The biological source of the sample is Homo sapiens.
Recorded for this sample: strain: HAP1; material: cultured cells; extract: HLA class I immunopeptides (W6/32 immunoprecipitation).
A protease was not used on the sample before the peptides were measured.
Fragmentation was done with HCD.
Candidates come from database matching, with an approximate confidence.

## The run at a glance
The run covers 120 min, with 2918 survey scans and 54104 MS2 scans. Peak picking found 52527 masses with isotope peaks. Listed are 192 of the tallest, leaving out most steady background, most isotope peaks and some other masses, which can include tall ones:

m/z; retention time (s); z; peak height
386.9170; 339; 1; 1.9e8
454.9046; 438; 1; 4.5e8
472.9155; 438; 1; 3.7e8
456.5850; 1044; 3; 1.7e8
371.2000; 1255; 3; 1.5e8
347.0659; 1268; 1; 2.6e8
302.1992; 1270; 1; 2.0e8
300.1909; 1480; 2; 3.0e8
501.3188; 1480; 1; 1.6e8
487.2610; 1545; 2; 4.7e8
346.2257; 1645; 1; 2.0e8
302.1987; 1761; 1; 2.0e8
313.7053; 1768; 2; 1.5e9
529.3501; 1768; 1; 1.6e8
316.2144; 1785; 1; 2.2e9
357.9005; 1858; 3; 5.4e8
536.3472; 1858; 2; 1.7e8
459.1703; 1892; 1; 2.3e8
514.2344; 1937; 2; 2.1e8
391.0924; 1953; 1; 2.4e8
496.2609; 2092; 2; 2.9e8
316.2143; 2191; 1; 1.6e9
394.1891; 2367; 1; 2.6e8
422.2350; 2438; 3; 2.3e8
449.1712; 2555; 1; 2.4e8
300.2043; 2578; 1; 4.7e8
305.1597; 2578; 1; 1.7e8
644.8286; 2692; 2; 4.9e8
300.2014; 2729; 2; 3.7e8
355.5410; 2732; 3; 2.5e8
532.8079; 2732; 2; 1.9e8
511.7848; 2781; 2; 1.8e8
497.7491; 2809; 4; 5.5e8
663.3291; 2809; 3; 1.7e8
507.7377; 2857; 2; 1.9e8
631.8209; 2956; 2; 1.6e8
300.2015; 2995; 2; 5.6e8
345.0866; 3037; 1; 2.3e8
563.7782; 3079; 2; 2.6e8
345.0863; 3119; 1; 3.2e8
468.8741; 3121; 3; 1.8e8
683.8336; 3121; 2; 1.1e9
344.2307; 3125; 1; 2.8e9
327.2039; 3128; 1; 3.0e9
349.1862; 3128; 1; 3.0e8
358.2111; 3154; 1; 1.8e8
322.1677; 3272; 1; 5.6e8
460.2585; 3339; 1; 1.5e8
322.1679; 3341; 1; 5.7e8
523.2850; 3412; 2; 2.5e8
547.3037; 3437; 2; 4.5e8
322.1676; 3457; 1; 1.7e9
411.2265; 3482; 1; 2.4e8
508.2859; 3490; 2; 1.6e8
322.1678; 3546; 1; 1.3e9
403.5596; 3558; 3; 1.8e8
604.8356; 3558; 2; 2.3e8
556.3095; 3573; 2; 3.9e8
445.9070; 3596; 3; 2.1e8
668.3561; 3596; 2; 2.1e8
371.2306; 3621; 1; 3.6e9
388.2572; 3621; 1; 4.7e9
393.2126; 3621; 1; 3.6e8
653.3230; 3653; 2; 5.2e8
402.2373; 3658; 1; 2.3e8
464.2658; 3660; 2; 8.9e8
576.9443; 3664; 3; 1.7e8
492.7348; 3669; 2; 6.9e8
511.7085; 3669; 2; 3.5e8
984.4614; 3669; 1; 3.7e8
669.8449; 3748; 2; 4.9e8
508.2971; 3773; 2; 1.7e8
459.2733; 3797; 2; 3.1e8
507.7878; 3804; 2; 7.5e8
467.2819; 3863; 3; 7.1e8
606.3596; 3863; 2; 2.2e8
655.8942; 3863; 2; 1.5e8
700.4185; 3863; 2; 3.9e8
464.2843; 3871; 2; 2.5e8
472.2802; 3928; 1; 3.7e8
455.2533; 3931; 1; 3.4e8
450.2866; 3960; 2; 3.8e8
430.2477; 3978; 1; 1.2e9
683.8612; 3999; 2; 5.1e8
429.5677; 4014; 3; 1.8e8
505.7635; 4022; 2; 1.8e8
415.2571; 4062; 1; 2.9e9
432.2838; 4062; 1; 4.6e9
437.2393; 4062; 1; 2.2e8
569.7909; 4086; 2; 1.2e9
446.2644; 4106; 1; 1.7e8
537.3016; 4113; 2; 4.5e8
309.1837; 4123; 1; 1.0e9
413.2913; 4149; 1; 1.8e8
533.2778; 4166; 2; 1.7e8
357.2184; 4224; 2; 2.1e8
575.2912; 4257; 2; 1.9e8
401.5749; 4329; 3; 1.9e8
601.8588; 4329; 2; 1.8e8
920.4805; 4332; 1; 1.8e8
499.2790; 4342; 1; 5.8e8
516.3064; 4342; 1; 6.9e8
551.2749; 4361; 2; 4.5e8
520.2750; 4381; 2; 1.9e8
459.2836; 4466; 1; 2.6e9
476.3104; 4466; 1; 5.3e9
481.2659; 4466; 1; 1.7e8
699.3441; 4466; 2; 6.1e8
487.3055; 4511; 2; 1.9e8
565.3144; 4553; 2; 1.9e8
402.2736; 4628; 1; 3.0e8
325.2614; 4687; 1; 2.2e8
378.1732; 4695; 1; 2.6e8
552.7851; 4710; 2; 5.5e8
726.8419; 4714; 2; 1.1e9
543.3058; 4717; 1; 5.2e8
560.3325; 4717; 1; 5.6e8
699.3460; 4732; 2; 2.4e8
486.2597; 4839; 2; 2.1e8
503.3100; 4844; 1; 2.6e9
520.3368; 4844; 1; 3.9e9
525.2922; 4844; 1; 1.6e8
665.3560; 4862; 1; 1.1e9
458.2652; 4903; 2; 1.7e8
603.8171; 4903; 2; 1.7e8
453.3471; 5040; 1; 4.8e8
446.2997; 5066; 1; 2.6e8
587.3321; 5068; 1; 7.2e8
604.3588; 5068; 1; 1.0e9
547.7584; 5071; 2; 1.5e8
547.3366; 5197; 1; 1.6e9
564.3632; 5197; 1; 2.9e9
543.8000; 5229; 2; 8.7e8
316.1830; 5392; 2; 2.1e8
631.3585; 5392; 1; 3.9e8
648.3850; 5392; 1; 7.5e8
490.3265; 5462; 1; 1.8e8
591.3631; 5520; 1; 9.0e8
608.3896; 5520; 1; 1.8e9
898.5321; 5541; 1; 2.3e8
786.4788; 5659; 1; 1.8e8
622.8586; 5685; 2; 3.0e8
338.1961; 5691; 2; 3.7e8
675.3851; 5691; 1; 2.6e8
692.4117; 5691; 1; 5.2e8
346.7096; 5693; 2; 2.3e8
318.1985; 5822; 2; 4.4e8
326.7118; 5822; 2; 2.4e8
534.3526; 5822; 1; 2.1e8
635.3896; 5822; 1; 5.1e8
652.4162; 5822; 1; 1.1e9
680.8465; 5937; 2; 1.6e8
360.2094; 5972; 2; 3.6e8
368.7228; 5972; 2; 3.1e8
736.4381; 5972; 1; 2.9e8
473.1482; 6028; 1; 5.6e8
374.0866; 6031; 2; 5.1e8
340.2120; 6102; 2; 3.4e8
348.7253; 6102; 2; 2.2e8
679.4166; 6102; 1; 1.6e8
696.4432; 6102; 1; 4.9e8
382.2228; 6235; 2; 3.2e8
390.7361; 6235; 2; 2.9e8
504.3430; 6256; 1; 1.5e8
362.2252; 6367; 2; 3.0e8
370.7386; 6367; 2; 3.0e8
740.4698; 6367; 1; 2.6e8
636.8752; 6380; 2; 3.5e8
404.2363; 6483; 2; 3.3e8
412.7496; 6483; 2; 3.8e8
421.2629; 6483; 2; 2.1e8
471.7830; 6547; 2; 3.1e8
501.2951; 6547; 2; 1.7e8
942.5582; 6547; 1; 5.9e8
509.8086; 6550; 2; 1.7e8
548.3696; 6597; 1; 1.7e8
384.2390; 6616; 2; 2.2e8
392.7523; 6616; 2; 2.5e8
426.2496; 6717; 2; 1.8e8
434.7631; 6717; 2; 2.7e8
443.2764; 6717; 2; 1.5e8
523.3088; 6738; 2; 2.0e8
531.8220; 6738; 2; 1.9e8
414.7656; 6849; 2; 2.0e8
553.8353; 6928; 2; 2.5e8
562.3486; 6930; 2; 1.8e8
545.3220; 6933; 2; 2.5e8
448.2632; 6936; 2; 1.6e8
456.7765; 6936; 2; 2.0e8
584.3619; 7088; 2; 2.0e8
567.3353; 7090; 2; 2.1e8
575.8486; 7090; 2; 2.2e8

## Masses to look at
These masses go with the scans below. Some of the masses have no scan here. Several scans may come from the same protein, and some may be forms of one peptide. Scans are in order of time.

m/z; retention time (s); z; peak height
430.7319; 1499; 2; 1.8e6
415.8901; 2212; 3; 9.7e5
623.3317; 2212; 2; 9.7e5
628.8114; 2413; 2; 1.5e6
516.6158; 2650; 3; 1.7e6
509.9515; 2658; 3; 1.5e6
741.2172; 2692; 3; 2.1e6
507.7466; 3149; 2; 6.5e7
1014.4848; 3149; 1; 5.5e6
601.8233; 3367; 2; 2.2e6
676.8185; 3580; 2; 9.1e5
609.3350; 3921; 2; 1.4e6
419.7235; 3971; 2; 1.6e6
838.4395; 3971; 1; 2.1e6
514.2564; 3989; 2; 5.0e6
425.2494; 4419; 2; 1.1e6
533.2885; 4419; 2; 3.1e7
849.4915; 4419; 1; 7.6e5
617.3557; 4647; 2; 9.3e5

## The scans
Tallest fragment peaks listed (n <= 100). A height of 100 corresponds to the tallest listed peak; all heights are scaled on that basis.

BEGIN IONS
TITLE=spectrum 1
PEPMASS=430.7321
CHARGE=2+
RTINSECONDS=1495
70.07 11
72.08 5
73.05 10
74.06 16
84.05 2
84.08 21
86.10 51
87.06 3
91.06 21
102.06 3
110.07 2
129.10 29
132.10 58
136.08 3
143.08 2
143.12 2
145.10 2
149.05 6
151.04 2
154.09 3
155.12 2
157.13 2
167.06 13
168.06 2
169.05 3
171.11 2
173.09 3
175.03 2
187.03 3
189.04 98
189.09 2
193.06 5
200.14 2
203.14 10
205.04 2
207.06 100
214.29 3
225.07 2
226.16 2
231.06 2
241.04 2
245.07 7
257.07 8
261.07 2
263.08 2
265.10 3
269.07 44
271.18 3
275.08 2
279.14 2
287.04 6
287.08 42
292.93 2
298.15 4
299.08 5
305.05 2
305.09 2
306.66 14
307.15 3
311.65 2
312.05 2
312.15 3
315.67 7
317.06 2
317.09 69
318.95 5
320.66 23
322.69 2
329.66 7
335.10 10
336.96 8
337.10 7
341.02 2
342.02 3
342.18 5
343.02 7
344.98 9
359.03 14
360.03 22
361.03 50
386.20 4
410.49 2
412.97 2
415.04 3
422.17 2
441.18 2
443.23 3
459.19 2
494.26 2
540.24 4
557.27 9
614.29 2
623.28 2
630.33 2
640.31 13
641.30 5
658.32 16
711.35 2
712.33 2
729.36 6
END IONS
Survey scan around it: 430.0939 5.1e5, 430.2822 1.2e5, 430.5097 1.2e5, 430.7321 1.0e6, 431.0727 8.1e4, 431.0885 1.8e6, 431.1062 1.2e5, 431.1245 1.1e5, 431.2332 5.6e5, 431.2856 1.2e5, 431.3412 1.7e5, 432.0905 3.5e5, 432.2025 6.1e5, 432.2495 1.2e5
Fragment annotation:
m/z 132.10: y1
m/z 203.14: y2
m/z 200.14: b2
m/z 271.18: b3
m/z 386.20: b4
m/z 443.23: b5
m/z 557.27: b6
m/z 279.14: b6(2+)
m/z 658.32: b7
m/z 329.66: b7(2+)
m/z 729.36: b8
m/z 540.24: b6-NH3
m/z 640.31: b7-H2O
m/z 320.66: b7-H2O(2+)
m/z 711.35: b8-H2O
m/z 712.33: b8-NH3
m/z 630.33: a7
m/z 74.06: immonium T
m/z 84.08: immonium K-NH3
m/z 86.10: immonium L/I
m/z 87.06: immonium N
m/z 641.30: b7-H2O+i
Proposed sequence: KAADGNTAL
Conf.: 99%
From: Arf-GAP with SH3 domain, ANK repeat and PH domain-containing protein 3 (ASAP3, Q8TDY4)

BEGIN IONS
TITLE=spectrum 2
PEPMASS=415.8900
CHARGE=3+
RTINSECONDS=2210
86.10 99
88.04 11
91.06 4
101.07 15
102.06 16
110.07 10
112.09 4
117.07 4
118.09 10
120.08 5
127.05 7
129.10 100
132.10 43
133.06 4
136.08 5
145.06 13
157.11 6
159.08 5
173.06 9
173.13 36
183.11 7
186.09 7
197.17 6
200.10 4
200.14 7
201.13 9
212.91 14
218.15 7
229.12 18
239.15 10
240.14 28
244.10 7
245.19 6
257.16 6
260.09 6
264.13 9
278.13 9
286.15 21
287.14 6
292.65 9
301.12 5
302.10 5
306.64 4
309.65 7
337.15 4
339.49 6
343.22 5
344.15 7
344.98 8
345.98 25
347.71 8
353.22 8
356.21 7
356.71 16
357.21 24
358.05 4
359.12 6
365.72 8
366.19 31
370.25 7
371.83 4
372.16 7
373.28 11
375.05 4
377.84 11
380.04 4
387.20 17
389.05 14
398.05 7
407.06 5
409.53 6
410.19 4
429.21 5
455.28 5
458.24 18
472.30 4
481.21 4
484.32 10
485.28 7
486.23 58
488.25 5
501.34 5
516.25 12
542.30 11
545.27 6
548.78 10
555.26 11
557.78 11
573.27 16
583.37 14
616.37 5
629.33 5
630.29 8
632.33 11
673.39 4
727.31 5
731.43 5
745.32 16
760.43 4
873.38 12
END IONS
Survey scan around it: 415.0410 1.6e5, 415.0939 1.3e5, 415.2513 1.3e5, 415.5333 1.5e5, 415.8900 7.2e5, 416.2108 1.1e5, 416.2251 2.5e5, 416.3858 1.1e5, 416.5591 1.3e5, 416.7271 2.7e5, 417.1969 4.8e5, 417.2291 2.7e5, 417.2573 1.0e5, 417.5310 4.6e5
Fragment annotation:
m/z 132.10: y1
m/z 245.19: y2
m/z 373.28: y3
m/z 501.34: y4
m/z 616.37: y5
m/z 673.39: y6
m/z 760.43: y7
m/z 545.27: y10(2+)
m/z 286.15: b2
m/z 486.23: b4
m/z 573.27: b5
m/z 287.14: b5(2+)
m/z 630.29: b6
m/z 745.32: b7
m/z 873.38: b8
m/z 557.78: b10(2+)
m/z 484.32: y4-NH3
m/z 555.26: b5-H2O
m/z 278.13: b5-H2O(2+)
m/z 306.64: b6-H2O(2+)
m/z 727.31: b7-H2O
m/z 548.78: b10-H2O(2+)
m/z 387.20: a3
m/z 458.24: a4
m/z 260.09: int SGD
m/z 301.12: int GDQ
m/z 370.25: int QKL
m/z 429.21: int GDQK
m/z 485.28: int DQKL
m/z 86.10: immonium L/I
m/z 88.04: immonium D
m/z 101.07: immonium Q
m/z 102.06: immonium E
m/z 112.09: immonium R-NH3
Proposed sequence: REEASGDQKLL
Conf.: 99%
From: RE1-silencing transcription factor (REST, Q13127)

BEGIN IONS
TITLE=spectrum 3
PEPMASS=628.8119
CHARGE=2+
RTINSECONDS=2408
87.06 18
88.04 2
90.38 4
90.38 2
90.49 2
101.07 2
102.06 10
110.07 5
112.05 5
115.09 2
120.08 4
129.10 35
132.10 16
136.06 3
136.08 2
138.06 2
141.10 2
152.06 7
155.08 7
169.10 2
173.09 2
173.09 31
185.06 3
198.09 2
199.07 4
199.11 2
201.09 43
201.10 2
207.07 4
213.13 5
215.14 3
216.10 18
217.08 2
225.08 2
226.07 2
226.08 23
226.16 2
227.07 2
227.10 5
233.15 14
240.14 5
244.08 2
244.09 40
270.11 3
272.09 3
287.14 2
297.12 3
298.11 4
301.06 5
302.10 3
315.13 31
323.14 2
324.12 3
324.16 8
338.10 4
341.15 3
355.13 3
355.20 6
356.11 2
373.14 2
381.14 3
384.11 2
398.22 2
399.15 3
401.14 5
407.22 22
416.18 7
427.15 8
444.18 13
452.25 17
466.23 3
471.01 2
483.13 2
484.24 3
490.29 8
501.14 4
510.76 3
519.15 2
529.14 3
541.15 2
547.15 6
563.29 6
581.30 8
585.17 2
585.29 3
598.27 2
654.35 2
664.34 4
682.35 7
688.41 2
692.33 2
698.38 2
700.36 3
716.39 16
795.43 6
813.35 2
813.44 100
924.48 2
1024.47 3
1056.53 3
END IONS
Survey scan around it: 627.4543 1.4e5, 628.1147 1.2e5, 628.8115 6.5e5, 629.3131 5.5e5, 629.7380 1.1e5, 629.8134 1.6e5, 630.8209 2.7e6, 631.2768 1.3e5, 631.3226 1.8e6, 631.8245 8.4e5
Fragment annotation:
m/z 132.10: y1
m/z 233.15: y2
m/z 490.29: y4
m/z 716.39: y6
m/z 813.44: y7
m/z 407.22: y7(2+)
m/z 1056.53: y9
m/z 201.09: b2
m/z 315.13: b3
m/z 444.18: b4
m/z 1024.47: b9
m/z 215.14: y2-H2O
m/z 698.38: y6-H2O
m/z 795.43: y7-H2O
m/z 398.22: y7-H2O(2+)
m/z 924.48: y8-H2O
m/z 297.12: b3-H2O
m/z 298.11: b3-NH3
m/z 427.15: b4-NH3
m/z 173.09: a2
m/z 287.14: a3
m/z 416.18: a4
m/z 199.11: int EP-CO
m/z 216.10: int EN-CO
m/z 226.08: int EN-H2O
m/z 227.10: int EP
m/z 244.09: int EN
m/z 323.14: int NEP-H2O
m/z 324.16: int EPP
m/z 341.15: int NEP
m/z 355.13: int ENE-H2O
m/z 355.20: int PEK
m/z 373.14: int ENE
m/z 452.25: int PPEK
m/z 484.24: int PEKE
m/z 581.30: int PPEKE
m/z 585.29: int PEKET
m/z 682.35: int PPEKET
m/z 87.06: immonium N
m/z 102.06: immonium E
Proposed sequence: AENEPPEKETL
Conf.: 99%
From: TCF3 fusion partner (TFPT, P0C1Z6)

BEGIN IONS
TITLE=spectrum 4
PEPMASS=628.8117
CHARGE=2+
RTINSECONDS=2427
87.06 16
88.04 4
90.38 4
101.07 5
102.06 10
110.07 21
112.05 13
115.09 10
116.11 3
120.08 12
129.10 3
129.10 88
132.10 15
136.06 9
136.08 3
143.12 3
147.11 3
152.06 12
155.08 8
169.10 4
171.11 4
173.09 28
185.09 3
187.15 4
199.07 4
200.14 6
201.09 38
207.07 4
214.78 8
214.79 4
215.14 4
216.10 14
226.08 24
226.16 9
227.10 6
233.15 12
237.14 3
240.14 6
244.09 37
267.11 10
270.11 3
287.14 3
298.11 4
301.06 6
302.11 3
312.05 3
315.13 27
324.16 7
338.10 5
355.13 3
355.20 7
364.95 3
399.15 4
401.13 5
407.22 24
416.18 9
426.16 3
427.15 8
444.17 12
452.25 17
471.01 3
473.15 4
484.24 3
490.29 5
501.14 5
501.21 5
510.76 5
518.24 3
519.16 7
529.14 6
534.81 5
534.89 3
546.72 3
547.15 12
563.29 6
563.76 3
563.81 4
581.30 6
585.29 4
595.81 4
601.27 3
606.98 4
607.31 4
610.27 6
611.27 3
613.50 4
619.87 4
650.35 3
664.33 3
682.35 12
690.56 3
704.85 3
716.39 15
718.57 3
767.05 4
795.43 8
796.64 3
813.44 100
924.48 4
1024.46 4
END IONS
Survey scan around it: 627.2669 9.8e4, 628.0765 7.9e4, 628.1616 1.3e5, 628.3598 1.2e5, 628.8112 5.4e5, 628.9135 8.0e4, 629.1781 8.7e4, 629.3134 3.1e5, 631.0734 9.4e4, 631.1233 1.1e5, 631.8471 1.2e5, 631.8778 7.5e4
The same precursor as scan 3 and at about the same time. Recurring here: scan 3's b4, b9, y1, y2, y4, y6, y7 and y7(2+).
Fragment annotation:
m/z 132.10: y1
m/z 233.15: y2
m/z 490.29: y4
m/z 716.39: y6
m/z 813.44: y7
m/z 407.22: y7(2+)
m/z 201.09: b2
m/z 315.13: b3
m/z 444.17: b4
m/z 1024.46: b9
m/z 215.14: y2-H2O
m/z 795.43: y7-H2O
m/z 924.48: y8-H2O
m/z 298.11: b3-NH3
m/z 426.16: b4-H2O
m/z 427.15: b4-NH3
m/z 173.09: a2
m/z 287.14: a3
m/z 416.18: a4
m/z 324.16: int EPP
m/z 355.20: int PEK
m/z 452.25: int PPEK
m/z 484.24: int PEKE
m/z 581.30: int PPEKE
m/z 585.29: int PEKET
m/z 682.35: int PPEKET
m/z 87.06: immonium N
m/z 102.06: immonium E
Proposed sequence: AENEPPEKETL
Conf.: 99%
From: TCF3 fusion partner (TFPT, P0C1Z6)

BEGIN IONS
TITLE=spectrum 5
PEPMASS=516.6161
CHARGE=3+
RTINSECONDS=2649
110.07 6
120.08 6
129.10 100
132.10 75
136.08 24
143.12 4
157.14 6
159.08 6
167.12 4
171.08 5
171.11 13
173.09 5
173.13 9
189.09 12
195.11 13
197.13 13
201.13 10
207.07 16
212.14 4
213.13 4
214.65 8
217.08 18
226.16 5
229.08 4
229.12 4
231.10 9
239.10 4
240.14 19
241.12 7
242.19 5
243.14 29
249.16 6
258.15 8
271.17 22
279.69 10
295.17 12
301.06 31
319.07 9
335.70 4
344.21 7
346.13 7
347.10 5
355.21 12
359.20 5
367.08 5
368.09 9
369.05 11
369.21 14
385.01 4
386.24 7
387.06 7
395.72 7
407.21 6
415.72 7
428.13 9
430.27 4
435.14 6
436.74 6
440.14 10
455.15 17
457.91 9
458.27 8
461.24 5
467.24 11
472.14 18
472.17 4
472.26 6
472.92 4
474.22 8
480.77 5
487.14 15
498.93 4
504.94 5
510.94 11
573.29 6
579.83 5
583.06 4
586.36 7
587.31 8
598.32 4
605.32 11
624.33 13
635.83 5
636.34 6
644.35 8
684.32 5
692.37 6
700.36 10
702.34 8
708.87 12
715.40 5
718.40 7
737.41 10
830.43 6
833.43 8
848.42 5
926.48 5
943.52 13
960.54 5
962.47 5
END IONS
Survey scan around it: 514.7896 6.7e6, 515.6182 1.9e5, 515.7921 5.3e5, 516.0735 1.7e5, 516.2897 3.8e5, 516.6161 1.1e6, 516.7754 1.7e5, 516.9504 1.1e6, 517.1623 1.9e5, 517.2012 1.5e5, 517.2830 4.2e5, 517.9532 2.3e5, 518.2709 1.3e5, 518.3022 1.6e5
Fragment annotation:
m/z 132.10: y1
m/z 605.32: y5
m/z 718.40: y6
m/z 833.43: y7
m/z 962.47: y8
m/z 258.15: b2
m/z 386.24: b3
m/z 586.36: b5
m/z 715.40: b6
m/z 830.43: b7
m/z 415.72: b7(2+)
m/z 943.52: b8
m/z 472.26: b8(2+)
m/z 579.83: b10(2+)
m/z 644.35: b11(2+)
m/z 708.87: b12(2+)
m/z 243.14: y2-H2O
m/z 587.31: y5-H2O
m/z 240.14: b2-H2O
m/z 241.12: b2-NH3
m/z 407.21: b7-NH3(2+)
m/z 926.48: b8-NH3
m/z 635.83: b11-NH3(2+)
m/z 700.36: b12-NH3(2+)
m/z 510.94: precursor-NH3(3+)
m/z 346.13: int SEE
m/z 359.20: int EKT
m/z 458.27: int EKTV
m/z 474.22: int KSEE
m/z 636.34: b11-NH3(2+)+i
Proposed sequence: KEKTVEDLKSEEL
Conf.: 99%
From: Protein Shroom2 (SHROOM2, Q13796)

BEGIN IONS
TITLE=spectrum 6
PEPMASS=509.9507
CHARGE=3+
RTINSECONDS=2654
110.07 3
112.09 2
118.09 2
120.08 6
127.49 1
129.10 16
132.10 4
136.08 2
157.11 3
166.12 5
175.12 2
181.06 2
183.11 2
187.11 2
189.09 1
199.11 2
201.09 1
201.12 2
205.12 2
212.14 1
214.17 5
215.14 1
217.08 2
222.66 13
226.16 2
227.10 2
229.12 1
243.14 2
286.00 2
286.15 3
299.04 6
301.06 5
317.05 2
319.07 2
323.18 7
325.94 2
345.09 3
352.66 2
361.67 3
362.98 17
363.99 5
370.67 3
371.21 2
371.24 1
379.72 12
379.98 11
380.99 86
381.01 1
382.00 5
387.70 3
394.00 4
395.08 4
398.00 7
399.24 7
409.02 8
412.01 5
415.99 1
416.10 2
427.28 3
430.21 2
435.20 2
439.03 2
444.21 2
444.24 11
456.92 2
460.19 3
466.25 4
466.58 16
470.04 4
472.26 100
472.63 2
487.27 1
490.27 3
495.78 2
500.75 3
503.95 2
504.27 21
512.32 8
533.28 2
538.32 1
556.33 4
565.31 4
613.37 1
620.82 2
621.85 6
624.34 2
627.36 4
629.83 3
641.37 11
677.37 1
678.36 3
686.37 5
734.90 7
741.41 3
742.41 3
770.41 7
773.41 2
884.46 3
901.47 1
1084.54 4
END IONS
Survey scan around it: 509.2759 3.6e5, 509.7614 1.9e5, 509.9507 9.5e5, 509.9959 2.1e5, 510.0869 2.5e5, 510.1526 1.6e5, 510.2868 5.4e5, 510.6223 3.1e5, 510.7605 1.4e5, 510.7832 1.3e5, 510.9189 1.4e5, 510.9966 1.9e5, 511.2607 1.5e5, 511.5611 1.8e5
Fragment annotation:
m/z 132.10: y1
m/z 222.66: y3(2+)
m/z 379.72: y6(2+)
m/z 444.24: y7(2+)
m/z 565.31: y9(2+)
m/z 621.85: y10(2+)
m/z 686.37: y11(2+)
m/z 286.15: b2
m/z 399.24: b3
m/z 512.32: b4
m/z 641.37: b5
m/z 770.41: b6
m/z 884.46: b7
m/z 1084.54: b9
m/z 620.82: b10(2+)
m/z 427.28: y3-NH3
m/z 556.33: y4-NH3
m/z 627.36: y5-NH3
m/z 741.41: y6-NH3
m/z 371.21: y6-NH3(2+)
m/z 677.37: y11-H2O(2+)
m/z 624.34: b5-NH3
m/z 371.24: a3
m/z 613.37: a5
m/z 742.41: a6
m/z 503.95: precursor-H2O(3+)
m/z 504.27: precursor-NH3(3+)
m/z 112.09: immonium R-NH3
Proposed sequence: REILEENAERRL
Conf.: 99%
From: Kinesin-like protein KIF20B (KIF20B, Q96Q89)

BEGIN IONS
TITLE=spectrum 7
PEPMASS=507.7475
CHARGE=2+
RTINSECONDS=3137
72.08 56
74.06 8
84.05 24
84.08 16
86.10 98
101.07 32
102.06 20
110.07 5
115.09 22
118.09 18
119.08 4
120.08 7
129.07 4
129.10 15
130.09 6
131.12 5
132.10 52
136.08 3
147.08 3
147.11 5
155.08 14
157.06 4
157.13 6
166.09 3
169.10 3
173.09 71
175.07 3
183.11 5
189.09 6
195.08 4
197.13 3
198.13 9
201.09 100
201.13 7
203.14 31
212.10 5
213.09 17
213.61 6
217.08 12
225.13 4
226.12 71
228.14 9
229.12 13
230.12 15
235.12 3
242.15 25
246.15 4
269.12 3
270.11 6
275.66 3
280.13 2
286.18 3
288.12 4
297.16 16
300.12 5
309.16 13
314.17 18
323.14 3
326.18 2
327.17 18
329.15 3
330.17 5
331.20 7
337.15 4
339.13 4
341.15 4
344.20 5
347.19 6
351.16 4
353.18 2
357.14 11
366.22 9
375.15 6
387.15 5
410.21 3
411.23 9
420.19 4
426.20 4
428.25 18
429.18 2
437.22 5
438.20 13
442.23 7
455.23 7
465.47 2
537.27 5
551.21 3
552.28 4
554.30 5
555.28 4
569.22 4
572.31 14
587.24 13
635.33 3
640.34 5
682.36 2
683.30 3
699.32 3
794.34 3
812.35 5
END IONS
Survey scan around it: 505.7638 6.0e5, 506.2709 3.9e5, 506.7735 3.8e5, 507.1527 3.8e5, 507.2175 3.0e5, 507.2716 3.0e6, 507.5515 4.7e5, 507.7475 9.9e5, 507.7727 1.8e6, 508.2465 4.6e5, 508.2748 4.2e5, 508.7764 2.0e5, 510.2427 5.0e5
Fragment annotation:
m/z 132.10: y1
m/z 203.14: y2
m/z 331.20: y3
m/z 428.25: y4
m/z 640.34: y6
m/z 201.09: b2
m/z 288.12: b3
m/z 375.15: b4
m/z 587.24: b6
m/z 812.35: b8
m/z 314.17: y3-NH3
m/z 411.23: y4-NH3
m/z 270.11: b3-H2O
m/z 357.14: b4-H2O
m/z 569.22: b6-H2O
m/z 794.34: b8-H2O
m/z 173.09: a2
m/z 297.16: int PQA
m/z 300.12: int SPD
m/z 341.15: int DPQ
m/z 387.15: int SSPD
m/z 438.20: int PDPQ
m/z 84.05: immonium E-H2O
m/z 86.10: immonium L/I
m/z 101.07: immonium Q
m/z 102.06: immonium E
Proposed sequence: AESSPDPQAL
Conf.: 99%
From: Bromodomain adjacent to zinc finger domain protein 2A (BAZ2A, Q9UIF9)

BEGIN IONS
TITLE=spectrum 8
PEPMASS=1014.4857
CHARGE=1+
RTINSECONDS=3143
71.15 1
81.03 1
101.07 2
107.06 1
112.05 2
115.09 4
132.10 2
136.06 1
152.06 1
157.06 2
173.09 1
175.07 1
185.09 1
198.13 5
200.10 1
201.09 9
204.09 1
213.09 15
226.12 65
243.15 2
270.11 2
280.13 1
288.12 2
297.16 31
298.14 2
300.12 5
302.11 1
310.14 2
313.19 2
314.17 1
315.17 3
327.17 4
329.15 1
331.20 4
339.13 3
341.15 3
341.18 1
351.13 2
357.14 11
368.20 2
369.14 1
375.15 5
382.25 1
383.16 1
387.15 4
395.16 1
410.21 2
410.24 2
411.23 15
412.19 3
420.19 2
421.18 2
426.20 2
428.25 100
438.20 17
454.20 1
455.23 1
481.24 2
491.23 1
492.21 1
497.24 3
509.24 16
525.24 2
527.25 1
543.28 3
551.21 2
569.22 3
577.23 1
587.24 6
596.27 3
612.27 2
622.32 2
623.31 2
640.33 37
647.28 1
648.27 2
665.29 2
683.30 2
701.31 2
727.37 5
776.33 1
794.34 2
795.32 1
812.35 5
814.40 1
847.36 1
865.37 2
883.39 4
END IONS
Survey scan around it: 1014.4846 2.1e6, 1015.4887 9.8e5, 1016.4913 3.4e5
The same neutral mass as scan 7, in a different charge state and at about the same time. Shared peaks include scan 7's b3, b4, b6, b8, y1, y3, y4 and y6.
Fragment annotation:
m/z 132.10: y1
m/z 331.20: y3
m/z 428.25: y4
m/z 543.28: y5
m/z 640.33: y6
m/z 727.37: y7
m/z 814.40: y8
m/z 201.09: b2
m/z 288.12: b3
m/z 375.15: b4
m/z 587.24: b6
m/z 812.35: b8
m/z 883.39: b9
m/z 313.19: y3-H2O
m/z 410.24: y4-H2O
m/z 622.32: y6-H2O
m/z 623.31: y6-NH3
m/z 454.20: b5-H2O
m/z 569.22: b6-H2O
m/z 794.34: b8-H2O
m/z 795.32: b8-NH3
m/z 865.37: b9-H2O
m/z 173.09: a2
m/z 157.06: int SS-H2O
m/z 175.07: int SS
m/z 185.09: int SP
m/z 198.13: int PQ-CO
m/z 200.10: int QA
m/z 213.09: int PD
m/z 226.12: int PQ
m/z 297.16: int PQA
m/z 300.12: int SPD
m/z 310.14: int PDP
m/z 341.15: int DPQ
m/z 387.15: int SSPD
m/z 412.19: int DPQA
m/z 438.20: int PDPQ
m/z 509.24: int PDPQA
m/z 101.07: immonium Q
Proposed sequence: AESSPDPQAL
Conf.: 99%
From: Bromodomain adjacent to zinc finger domain protein 2A (BAZ2A, Q9UIF9)

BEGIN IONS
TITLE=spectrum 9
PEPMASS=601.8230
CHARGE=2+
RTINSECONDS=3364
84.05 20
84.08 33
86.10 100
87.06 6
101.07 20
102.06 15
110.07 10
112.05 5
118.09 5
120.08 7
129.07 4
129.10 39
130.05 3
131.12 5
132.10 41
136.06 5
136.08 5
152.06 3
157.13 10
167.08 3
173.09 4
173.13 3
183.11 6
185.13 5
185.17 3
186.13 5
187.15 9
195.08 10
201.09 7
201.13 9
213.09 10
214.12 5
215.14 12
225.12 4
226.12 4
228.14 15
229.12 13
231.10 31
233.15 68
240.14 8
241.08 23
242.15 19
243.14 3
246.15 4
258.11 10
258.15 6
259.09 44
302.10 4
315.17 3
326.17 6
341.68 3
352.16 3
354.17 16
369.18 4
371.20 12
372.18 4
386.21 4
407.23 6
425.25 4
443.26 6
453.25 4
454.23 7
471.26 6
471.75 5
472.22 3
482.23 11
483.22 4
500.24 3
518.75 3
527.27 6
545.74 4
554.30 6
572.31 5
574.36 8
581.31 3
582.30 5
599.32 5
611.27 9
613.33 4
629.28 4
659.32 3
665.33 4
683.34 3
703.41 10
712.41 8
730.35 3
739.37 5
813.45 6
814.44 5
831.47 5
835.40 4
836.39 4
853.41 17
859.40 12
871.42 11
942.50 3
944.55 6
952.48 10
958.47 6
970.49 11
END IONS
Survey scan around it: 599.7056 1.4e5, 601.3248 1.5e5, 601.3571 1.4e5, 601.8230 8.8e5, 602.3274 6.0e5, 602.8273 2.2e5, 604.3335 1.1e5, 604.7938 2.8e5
Fragment annotation:
m/z 132.10: y1
m/z 233.15: y2
m/z 574.36: y5
m/z 703.41: y6
m/z 831.47: y7
m/z 944.55: y8
m/z 259.09: b2
m/z 372.18: b3
m/z 500.24: b4
m/z 629.28: b5
m/z 871.42: b7
m/z 970.49: b8
m/z 215.14: y2-H2O
m/z 813.45: y7-H2O
m/z 814.44: y7-NH3
m/z 407.23: y7-H2O(2+)
m/z 241.08: b2-H2O
m/z 354.17: b3-H2O
m/z 482.23: b4-H2O
m/z 611.27: b5-H2O
m/z 739.37: b6-H2O
m/z 853.41: b7-H2O
m/z 952.48: b8-H2O
m/z 527.27: b9-H2O(2+)
m/z 102.06: a1
m/z 231.10: a2
m/z 942.50: a8
m/z 173.13: int VT-CO
m/z 183.11: int VT-H2O
m/z 186.13: int NV-CO
m/z 201.13: int VT
m/z 214.12: int NV
m/z 225.12: int EL-H2O
m/z 240.14: int EK-H2O
m/z 242.15: int LQ
m/z 243.14: int EL
m/z 258.11: int QE
m/z 258.15: int EK
m/z 315.17: int NVT
m/z 371.20: int ELQ
m/z 386.21: int QEK
m/z 443.26: int KNVT
m/z 471.26: int EKNV
m/z 84.05: immonium E-H2O
m/z 84.08: immonium K-NH3
m/z 86.10: immonium L/I
m/z 87.06: immonium N
m/z 101.07: immonium Q
m/z 483.22: b4-H2O+i
Proposed sequence: EELQEKNVTL
Conf.: 99%
From: Kinesin-like protein KIF20B (KIF20B, Q96Q89)

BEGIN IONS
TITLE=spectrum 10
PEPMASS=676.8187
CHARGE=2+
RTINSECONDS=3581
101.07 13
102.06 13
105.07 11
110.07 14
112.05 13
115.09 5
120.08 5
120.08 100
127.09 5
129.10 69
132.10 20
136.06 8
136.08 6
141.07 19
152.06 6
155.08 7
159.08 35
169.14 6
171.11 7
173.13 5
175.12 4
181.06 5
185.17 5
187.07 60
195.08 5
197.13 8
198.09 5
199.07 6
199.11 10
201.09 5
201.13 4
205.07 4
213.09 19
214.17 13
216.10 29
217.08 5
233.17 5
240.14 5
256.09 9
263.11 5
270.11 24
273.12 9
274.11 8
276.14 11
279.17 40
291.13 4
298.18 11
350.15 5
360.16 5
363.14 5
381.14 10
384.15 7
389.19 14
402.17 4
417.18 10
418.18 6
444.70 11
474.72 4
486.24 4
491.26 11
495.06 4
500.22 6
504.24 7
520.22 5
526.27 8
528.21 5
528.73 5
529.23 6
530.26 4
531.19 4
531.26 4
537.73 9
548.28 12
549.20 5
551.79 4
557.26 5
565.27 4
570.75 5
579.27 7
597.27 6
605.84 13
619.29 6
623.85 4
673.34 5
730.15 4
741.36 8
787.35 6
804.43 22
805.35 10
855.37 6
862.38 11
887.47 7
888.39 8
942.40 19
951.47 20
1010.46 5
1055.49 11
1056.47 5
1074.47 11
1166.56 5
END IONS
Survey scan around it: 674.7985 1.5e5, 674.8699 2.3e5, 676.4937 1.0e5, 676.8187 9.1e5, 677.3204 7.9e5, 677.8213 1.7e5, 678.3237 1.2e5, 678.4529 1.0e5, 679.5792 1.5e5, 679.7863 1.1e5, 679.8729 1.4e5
Fragment annotation:
m/z 132.10: y1
m/z 279.17: y2
m/z 491.26: y4
m/z 548.28: y5
m/z 804.43: y7
m/z 951.47: y8
m/z 1166.56: y10
m/z 187.07: b2
m/z 274.11: b3
m/z 402.17: b4
m/z 549.20: b5
m/z 805.35: b7
m/z 862.38: b8
m/z 1074.47: b10
m/z 537.73: b10(2+)
m/z 530.26: y5-H2O
m/z 887.47: y8-CH4SO
m/z 531.26: y9-H2O(2+)
m/z 256.09: b3-H2O
m/z 384.15: b4-H2O
m/z 531.19: b5-H2O
m/z 741.36: b7-CH4SO
m/z 787.35: b7-H2O
m/z 942.40: b9-NH3
m/z 1010.46: b10-CH4SO
m/z 528.73: b10-H2O(2+)
m/z 529.23: b10-NH3(2+)
m/z 159.08: a2
m/z 127.09: int GP-CO
m/z 155.08: int GP
m/z 198.09: int SQ-H2O
m/z 199.07: int ES-H2O
m/z 213.09: int PD
m/z 216.10: int SQ
m/z 217.08: int ES
m/z 263.11: int DF
m/z 270.11: int GPD
m/z 276.14: int M(ox)K
m/z 360.16: int PDF
m/z 363.14: int SQM(ox)
m/z 417.18: int GPDF
m/z 101.07: immonium Q
m/z 102.06: immonium E
m/z 120.08: immonium F
Proposed sequence: GESQM(ox)KQGPDFL
Conf.: 99%
From: Arf-GAP with SH3 domain, ANK repeat and PH domain-containing protein 3 (ASAP3, Q8TDY4)

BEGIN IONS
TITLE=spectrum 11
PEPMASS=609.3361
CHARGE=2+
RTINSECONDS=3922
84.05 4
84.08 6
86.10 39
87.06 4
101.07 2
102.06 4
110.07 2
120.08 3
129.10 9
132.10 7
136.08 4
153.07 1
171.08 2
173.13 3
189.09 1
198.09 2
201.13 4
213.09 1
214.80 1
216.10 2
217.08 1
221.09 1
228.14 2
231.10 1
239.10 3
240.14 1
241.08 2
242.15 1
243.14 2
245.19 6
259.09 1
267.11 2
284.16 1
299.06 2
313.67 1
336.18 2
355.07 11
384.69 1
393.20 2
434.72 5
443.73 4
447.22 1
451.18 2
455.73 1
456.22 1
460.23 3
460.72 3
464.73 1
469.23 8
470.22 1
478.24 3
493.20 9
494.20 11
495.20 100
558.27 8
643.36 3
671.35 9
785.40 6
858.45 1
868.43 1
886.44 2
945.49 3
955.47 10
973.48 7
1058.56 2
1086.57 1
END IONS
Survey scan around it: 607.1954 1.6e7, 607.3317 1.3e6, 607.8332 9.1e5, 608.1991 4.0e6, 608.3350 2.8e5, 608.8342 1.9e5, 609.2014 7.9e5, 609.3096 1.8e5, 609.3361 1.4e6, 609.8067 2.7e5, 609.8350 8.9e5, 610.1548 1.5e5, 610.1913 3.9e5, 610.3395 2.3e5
Fragment annotation:
m/z 132.10: y1
m/z 245.19: y2
m/z 558.27: b5
m/z 671.35: b6
m/z 336.18: b6(2+)
m/z 785.40: b7
m/z 393.20: b7(2+)
m/z 886.44: b8
m/z 443.73: b8(2+)
m/z 973.48: b9
m/z 1086.57: b10
m/z 384.69: b7-NH3(2+)
m/z 868.43: b8-H2O
m/z 434.72: b8-H2O(2+)
m/z 955.47: b9-H2O
m/z 478.24: b9-H2O(2+)
m/z 643.36: a6
m/z 858.45: a8
m/z 945.49: a9
m/z 1058.56: a10
m/z 84.05: immonium E-H2O
m/z 86.10: immonium L/I
m/z 87.06: immonium N
m/z 102.06: immonium E
Proposed sequence: RETGNINTSLL
Conf.: 99%
From: Kinesin-like protein KIF20B (KIF20B, Q96Q89)

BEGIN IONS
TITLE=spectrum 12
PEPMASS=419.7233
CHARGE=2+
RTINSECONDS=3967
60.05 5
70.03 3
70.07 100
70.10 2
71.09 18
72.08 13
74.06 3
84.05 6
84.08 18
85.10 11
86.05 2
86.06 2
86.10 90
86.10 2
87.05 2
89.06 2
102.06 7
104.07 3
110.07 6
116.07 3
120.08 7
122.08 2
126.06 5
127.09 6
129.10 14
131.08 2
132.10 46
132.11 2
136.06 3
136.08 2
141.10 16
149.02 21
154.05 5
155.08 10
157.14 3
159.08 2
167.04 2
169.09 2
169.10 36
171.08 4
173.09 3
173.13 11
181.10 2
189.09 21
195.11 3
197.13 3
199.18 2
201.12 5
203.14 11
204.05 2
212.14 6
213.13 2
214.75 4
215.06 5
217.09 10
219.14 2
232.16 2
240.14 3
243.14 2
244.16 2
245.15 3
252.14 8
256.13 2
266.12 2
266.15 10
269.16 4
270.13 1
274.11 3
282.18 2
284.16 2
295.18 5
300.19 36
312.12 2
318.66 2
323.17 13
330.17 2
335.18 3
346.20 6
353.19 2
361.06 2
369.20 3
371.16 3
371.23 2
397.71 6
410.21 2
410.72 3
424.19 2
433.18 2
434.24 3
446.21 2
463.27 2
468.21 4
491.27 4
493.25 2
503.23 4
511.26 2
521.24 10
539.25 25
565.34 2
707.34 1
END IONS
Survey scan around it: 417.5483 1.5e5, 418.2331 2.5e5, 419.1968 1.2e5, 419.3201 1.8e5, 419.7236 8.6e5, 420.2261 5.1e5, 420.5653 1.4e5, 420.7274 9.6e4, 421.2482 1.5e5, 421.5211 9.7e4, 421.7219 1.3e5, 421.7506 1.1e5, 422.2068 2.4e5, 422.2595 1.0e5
Fragment annotation:
m/z 132.10: y1
m/z 203.14: y2
m/z 300.19: y3
m/z 371.23: y4
m/z 565.34: y6
m/z 217.09: b2
m/z 274.11: b3
m/z 371.16: b4
m/z 468.21: b5
m/z 539.25: b6
m/z 707.34: b8
m/z 282.18: y3-H2O
m/z 521.24: b6-H2O
m/z 60.05: a1
m/z 189.09: a2
m/z 511.26: a6
m/z 410.72: precursor-H2O(2+)
m/z 127.09: int GP-CO
m/z 141.10: int PA-CO
m/z 155.08: int GP
m/z 169.10: int PA
m/z 195.11: int PP
m/z 240.14: int APA
m/z 252.14: int GPP
m/z 266.15: int PPA
m/z 323.17: int GPPA
m/z 434.24: int PPAPA
m/z 70.07: immonium P
m/z 84.05: immonium E-H2O
m/z 86.10: immonium L/I
m/z 102.06: immonium E
Proposed sequence: SEGPPAPAL
Conf.: 99%
From: Unconventional myosin-IXb (MYO9B, Q13459)

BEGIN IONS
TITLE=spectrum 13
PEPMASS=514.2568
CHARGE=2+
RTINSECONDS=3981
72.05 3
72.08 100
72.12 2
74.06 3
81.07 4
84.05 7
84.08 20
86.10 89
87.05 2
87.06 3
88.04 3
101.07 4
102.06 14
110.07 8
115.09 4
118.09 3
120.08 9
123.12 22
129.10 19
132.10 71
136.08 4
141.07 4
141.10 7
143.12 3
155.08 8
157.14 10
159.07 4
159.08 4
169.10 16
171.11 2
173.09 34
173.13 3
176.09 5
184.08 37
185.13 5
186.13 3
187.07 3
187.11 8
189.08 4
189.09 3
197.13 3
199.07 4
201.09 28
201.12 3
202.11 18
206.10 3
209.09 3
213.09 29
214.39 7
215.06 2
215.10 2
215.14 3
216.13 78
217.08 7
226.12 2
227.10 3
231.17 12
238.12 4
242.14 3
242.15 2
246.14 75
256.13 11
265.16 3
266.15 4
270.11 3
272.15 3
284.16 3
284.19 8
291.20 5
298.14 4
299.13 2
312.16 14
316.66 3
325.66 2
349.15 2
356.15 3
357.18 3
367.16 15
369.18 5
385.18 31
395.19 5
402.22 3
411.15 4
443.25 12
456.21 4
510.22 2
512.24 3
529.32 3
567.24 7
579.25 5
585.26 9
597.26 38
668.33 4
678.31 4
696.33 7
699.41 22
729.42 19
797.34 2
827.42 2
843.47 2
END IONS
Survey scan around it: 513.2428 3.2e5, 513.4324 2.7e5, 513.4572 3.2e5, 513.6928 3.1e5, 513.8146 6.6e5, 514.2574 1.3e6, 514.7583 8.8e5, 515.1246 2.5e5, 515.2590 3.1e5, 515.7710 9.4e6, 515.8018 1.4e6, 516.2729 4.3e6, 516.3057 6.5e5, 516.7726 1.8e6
Fragment annotation:
m/z 132.10: y1
m/z 231.17: y2
m/z 443.25: y4
m/z 827.42: y8
m/z 201.09: b2
m/z 298.14: b3
m/z 369.18: b4
m/z 456.21: b5
m/z 585.26: b6
m/z 797.34: b8
m/z 567.24: b6-H2O
m/z 173.09: a2
m/z 238.12: int PAS-H2O
m/z 256.13: int PAS
m/z 312.16: int PDV
m/z 385.18: int EPAS
m/z 597.26: int PASEPD
m/z 72.08: immonium V
m/z 84.05: immonium E-H2O
m/z 86.10: immonium L/I
m/z 88.04: immonium D
m/z 102.06: immonium E
Proposed sequence: AEPASEPDVL
Conf.: 99%
From: MAX gene-associated protein (MGA, Q8IWI9)

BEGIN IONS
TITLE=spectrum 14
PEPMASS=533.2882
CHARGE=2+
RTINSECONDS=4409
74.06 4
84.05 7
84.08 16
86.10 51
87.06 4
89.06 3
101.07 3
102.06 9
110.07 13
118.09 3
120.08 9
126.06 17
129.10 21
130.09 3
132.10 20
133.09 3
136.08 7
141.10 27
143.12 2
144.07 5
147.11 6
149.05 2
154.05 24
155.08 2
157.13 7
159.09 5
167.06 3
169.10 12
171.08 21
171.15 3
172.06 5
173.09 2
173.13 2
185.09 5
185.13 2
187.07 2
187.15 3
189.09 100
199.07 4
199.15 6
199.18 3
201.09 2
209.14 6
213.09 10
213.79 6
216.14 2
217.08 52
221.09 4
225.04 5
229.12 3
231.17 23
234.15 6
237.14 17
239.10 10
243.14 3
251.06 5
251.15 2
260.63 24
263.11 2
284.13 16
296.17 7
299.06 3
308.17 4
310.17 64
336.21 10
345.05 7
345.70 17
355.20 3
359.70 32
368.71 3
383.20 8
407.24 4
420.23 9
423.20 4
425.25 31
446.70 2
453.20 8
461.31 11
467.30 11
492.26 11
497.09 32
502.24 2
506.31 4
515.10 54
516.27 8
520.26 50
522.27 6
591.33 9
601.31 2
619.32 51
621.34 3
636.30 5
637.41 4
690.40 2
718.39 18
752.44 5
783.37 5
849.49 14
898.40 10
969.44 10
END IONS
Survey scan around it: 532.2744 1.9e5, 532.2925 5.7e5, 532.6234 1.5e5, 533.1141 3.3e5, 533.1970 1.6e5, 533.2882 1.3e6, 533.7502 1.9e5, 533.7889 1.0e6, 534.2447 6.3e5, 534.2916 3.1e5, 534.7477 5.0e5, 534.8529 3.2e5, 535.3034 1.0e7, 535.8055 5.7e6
Fragment annotation:
m/z 132.10: y1
m/z 231.17: y2
m/z 467.30: y4
m/z 637.41: y6
m/z 752.44: y7
m/z 849.49: y8
m/z 425.25: y8(2+)
m/z 217.08: b2
m/z 199.07: b2-H2O
m/z 189.09: a2
m/z 284.13: int PDA
m/z 308.17: int AVH
m/z 336.21: int VHV
m/z 383.20: int PDAV
m/z 407.24: int AVHV
m/z 423.20: int DAVH
m/z 520.26: int PDAVH
m/z 619.32: int PDAVHV
m/z 84.05: immonium E-H2O
m/z 86.10: immonium L/I
m/z 102.06: immonium E
m/z 110.07: immonium H
Proposed sequence: SEPDAVHVVL
Conf.: 99%
From: Glutamine amidotransferase-like class 1 domain-containing protein 1 (GATD1, Q8NB37)

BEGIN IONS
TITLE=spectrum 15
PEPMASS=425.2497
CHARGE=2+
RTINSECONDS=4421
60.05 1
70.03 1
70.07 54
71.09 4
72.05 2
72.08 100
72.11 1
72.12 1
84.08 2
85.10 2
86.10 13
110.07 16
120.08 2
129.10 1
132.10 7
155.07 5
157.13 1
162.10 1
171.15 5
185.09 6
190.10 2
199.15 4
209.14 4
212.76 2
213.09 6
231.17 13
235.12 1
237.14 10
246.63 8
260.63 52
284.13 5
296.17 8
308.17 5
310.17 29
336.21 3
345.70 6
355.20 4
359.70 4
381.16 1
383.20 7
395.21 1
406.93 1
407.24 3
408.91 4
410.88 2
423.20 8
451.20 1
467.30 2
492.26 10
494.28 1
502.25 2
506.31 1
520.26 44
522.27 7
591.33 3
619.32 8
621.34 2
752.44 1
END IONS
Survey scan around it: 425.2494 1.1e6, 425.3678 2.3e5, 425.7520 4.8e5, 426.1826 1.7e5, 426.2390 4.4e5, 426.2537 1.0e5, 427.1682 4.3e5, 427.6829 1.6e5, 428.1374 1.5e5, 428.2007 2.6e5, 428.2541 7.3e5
Compared with scan 14, the neutral mass is about 216.08 Da lighter. The peaks in common include scan 14's y1, y2, y4 and y7.
Fragment annotation:
m/z 132.10: y1
m/z 231.17: y2
m/z 467.30: y4
m/z 752.44: y7
m/z 213.09: b2
m/z 284.13: b3
m/z 383.20: b4
m/z 520.26: b5
m/z 260.63: b5(2+)
m/z 619.32: b6
m/z 310.17: b6(2+)
m/z 359.70: b7(2+)
m/z 502.25: b5-H2O
m/z 185.09: a2
m/z 355.20: a4
m/z 492.26: a5
m/z 591.33: a6
m/z 171.15: int VV-CO
m/z 199.15: int VV
m/z 209.14: int VH-CO
m/z 237.14: int VH
m/z 308.17: int AVH
m/z 336.21: int VHV
m/z 407.24: int AVHV
m/z 423.20: int DAVH
m/z 70.07: immonium P
m/z 72.08: immonium V
m/z 86.10: immonium L/I
m/z 110.07: immonium H
Proposed sequence: PDAVHVVL
Conf.: 99%
From: Glutamine amidotransferase-like class 1 domain-containing protein 1 (GATD1, Q8NB37)

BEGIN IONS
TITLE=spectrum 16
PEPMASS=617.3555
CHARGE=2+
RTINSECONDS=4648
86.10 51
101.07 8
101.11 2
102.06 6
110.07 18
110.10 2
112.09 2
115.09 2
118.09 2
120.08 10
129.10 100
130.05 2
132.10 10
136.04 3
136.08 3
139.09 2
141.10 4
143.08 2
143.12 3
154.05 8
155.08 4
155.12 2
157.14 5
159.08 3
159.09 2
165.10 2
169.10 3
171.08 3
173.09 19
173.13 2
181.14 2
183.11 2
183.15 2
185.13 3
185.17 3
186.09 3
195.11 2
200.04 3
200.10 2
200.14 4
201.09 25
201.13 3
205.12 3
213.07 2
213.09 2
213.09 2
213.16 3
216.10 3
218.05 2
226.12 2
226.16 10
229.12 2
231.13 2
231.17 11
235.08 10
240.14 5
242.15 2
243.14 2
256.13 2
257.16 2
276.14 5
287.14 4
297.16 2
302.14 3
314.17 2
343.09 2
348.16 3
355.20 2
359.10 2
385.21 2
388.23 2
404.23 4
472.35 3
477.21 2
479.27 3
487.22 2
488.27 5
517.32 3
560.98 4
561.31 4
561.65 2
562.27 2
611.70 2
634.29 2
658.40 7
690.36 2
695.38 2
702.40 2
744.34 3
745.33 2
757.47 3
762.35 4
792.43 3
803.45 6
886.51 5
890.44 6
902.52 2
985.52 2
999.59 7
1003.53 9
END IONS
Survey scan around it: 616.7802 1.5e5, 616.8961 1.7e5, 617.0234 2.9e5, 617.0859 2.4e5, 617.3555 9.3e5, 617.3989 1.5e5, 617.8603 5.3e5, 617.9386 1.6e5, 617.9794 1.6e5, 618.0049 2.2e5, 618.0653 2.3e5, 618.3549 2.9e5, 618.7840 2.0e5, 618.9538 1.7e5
Fragment annotation:
m/z 132.10: y1
m/z 231.17: y2
m/z 472.35: y4
m/z 201.09: b2
m/z 302.14: b3
m/z 487.22: b5
m/z 634.29: b6
m/z 762.35: b7
m/z 890.44: b8
m/z 1003.53: b9
m/z 213.16: y2-H2O
m/z 744.34: b7-H2O
m/z 985.52: b9-H2O
m/z 173.09: a2
m/z 287.14: int TGQ
m/z 404.23: int FQK
m/z 517.32: int FQKI
m/z 86.10: immonium L/I
m/z 101.07: immonium Q
m/z 101.11: immonium K
m/z 102.06: immonium E
m/z 120.08: immonium F
m/z 745.33: b7-H2O+i
Proposed sequence: AETGQFQKIVL
Conf.: 90%
From: Clathrin heavy chain 2 (CLTCL1, P53675)

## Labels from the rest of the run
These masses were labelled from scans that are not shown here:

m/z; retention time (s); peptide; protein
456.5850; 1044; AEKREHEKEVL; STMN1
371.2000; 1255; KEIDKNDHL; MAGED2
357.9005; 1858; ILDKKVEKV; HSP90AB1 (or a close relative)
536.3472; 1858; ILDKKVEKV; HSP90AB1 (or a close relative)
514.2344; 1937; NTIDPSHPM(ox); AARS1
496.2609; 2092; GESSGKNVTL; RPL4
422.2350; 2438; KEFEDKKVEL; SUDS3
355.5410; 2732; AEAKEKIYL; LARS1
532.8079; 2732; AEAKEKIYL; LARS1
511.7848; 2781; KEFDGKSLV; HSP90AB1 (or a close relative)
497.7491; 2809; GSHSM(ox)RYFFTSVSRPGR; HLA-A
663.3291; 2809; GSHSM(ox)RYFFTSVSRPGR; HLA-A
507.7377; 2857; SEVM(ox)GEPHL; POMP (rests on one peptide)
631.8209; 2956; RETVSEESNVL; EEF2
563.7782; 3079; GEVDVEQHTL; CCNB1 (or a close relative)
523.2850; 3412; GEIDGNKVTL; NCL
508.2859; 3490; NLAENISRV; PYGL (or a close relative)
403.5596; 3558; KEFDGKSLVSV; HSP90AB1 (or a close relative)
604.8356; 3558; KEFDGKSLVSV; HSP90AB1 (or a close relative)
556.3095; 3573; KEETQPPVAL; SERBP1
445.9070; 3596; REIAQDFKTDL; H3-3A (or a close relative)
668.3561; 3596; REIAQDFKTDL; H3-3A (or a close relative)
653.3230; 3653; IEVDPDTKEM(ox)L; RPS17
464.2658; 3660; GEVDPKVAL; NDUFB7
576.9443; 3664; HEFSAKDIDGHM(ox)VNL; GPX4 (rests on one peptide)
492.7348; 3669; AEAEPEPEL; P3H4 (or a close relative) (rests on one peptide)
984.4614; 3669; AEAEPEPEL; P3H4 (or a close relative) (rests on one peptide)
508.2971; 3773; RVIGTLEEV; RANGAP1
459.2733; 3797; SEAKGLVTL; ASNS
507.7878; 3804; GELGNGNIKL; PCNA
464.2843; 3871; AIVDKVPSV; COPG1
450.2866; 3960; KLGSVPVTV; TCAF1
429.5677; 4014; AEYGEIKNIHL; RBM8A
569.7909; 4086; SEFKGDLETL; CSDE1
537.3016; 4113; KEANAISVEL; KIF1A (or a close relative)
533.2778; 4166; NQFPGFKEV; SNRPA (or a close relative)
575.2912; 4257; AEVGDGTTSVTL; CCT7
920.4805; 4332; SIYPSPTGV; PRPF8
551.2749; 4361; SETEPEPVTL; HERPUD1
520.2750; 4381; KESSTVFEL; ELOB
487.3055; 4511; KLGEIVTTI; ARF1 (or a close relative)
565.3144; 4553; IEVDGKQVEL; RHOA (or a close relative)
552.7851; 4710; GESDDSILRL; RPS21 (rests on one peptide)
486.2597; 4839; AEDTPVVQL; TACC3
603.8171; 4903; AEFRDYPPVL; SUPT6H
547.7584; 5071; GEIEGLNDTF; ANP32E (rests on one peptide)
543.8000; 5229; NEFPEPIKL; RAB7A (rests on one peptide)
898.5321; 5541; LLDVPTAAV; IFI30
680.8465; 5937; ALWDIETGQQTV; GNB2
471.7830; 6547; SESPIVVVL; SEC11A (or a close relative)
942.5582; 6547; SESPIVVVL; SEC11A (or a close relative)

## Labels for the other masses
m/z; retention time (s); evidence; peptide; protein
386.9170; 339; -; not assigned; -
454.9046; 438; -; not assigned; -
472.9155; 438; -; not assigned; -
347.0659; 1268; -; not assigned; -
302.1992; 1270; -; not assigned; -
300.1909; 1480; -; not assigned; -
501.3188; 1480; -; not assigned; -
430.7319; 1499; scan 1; KAADGNTAL; ASAP3
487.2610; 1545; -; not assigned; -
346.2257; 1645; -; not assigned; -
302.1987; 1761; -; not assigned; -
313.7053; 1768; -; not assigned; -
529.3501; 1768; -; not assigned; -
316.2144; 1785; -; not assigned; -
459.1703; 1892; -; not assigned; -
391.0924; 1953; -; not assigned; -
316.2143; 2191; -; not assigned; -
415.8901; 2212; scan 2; REEASGDQKLL; REST
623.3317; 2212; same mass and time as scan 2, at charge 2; REEASGDQKLL; REST
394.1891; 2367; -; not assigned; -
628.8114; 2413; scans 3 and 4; AENEPPEKETL; TFPT
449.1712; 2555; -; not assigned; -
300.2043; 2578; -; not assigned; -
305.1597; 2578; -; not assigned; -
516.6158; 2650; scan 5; KEKTVEDLKSEEL; SHROOM2
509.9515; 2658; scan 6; REILEENAERRL; KIF20B
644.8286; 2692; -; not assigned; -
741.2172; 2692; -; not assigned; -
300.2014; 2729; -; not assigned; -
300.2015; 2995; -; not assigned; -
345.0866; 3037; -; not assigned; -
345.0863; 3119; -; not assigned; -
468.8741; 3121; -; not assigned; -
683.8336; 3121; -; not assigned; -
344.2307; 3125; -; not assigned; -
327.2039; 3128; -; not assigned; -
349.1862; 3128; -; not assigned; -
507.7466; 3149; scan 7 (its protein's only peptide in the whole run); AESSPDPQAL; BAZ2A (rests on one peptide)
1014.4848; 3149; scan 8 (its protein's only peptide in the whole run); AESSPDPQAL; BAZ2A (rests on one peptide)
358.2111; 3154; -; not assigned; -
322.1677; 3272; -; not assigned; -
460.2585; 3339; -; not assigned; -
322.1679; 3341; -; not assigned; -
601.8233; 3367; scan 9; EELQEKNVTL; KIF20B
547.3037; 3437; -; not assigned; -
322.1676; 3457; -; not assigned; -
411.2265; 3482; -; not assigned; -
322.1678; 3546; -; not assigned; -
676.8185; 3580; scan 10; GESQM(ox)KQGPDFL; ASAP3
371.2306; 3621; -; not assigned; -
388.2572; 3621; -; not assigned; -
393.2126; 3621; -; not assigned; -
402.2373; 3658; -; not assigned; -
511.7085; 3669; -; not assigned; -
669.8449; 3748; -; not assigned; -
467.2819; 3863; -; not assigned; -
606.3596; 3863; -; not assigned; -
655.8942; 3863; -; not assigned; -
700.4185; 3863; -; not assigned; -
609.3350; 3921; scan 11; RETGNINTSLL; KIF20B
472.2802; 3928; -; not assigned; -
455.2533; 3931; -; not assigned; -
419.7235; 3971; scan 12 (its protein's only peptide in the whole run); SEGPPAPAL; MYO9B (rests on one peptide)
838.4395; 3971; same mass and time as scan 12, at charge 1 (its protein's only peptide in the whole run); SEGPPAPAL; MYO9B (rests on one peptide)
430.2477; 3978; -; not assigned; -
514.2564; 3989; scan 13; AEPASEPDVL; MGA
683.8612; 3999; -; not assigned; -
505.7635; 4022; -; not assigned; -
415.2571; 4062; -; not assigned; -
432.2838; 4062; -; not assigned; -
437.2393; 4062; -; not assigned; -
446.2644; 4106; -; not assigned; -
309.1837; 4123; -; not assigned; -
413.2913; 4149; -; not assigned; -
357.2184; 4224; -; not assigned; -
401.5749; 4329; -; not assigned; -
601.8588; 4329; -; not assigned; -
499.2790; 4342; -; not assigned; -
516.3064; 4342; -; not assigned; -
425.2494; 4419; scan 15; PDAVHVVL; GATD1
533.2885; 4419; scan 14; SEPDAVHVVL; GATD1
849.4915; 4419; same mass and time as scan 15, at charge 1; PDAVHVVL; GATD1
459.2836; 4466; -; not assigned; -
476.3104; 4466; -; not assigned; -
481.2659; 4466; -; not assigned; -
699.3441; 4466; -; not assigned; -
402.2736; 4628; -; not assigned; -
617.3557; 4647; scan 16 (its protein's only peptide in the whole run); AETGQFQKIVL; CLTCL1 (rests on one peptide)
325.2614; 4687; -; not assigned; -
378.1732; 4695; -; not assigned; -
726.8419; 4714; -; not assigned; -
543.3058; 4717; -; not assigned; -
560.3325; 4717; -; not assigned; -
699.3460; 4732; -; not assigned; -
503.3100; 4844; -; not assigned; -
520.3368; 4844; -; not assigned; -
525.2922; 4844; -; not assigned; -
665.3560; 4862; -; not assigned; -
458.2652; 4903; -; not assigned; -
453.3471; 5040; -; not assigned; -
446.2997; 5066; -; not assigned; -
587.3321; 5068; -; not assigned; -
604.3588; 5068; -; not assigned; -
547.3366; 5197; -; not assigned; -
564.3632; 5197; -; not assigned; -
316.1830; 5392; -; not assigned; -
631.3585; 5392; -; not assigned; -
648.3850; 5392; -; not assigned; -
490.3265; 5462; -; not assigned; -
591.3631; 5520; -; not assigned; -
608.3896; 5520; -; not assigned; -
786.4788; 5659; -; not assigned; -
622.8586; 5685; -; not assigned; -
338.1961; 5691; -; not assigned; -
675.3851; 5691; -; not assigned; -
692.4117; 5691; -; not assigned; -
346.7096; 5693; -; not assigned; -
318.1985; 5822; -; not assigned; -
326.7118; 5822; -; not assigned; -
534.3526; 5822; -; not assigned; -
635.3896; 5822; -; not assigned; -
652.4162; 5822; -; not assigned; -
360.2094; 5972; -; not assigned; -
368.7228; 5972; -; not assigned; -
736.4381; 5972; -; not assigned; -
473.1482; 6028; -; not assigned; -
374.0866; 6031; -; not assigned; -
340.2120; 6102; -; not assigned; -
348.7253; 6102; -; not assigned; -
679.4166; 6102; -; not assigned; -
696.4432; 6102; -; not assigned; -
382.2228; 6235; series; probably an ethoxylated polymer, in a series with steps of C2H4O; -
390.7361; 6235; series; probably an ethoxylated polymer, in a series with steps of C2H4O; -
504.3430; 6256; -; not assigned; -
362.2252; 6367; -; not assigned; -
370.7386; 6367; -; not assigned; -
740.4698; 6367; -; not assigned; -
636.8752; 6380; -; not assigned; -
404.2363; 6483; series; probably an ethoxylated polymer, in a series with steps of C2H4O; -
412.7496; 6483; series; probably an ethoxylated polymer, in a series with steps of C2H4O; -
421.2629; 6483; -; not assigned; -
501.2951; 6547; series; probably an ethoxylated polymer, in a series with steps of C2H4O; -
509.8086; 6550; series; probably an ethoxylated polymer, in a series with steps of C2H4O; -
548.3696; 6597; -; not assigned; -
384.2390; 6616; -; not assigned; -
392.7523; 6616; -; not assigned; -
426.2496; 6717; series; probably an ethoxylated polymer, in a series with steps of C2H4O; -
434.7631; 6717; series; probably an ethoxylated polymer, in a series with steps of C2H4O; -
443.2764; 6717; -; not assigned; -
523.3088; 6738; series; probably an ethoxylated polymer, in a series with steps of C2H4O; -
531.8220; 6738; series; probably an ethoxylated polymer, in a series with steps of C2H4O; -
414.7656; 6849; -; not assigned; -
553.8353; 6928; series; probably an ethoxylated polymer, in a series with steps of C2H4O; -
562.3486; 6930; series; probably an ethoxylated polymer, in a series with steps of C2H4O; -
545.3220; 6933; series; probably an ethoxylated polymer, in a series with steps of C2H4O; -
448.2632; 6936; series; probably an ethoxylated polymer, in a series with steps of C2H4O; -
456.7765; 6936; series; probably an ethoxylated polymer, in a series with steps of C2H4O; -
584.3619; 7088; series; probably an ethoxylated polymer, in a series with steps of C2H4O; -
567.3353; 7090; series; probably an ethoxylated polymer, in a series with steps of C2H4O; -
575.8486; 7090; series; probably an ethoxylated polymer, in a series with steps of C2H4O; -

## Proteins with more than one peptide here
- Scans 1 and 10: 2 peptides of Arf-GAP with SH3 domain, ANK repeat and PH domain-containing protein 3 (ASAP3, Q8TDY4). These scans cover residues 201-212 and 618-626 of its 903 residues.
- Scans 6, 9 and 11: 3 peptides of Kinesin-like protein KIF20B (KIF20B, Q96Q89). These scans cover residues 398-408, 628-639 and 1126-1135 of its 1820 residues.
- Scans 14 and 15: 2 peptides of Glutamine amidotransferase-like class 1 domain-containing protein 1 (GATD1, Q8NB37). These scans cover residues 183-192 of its 220 residues.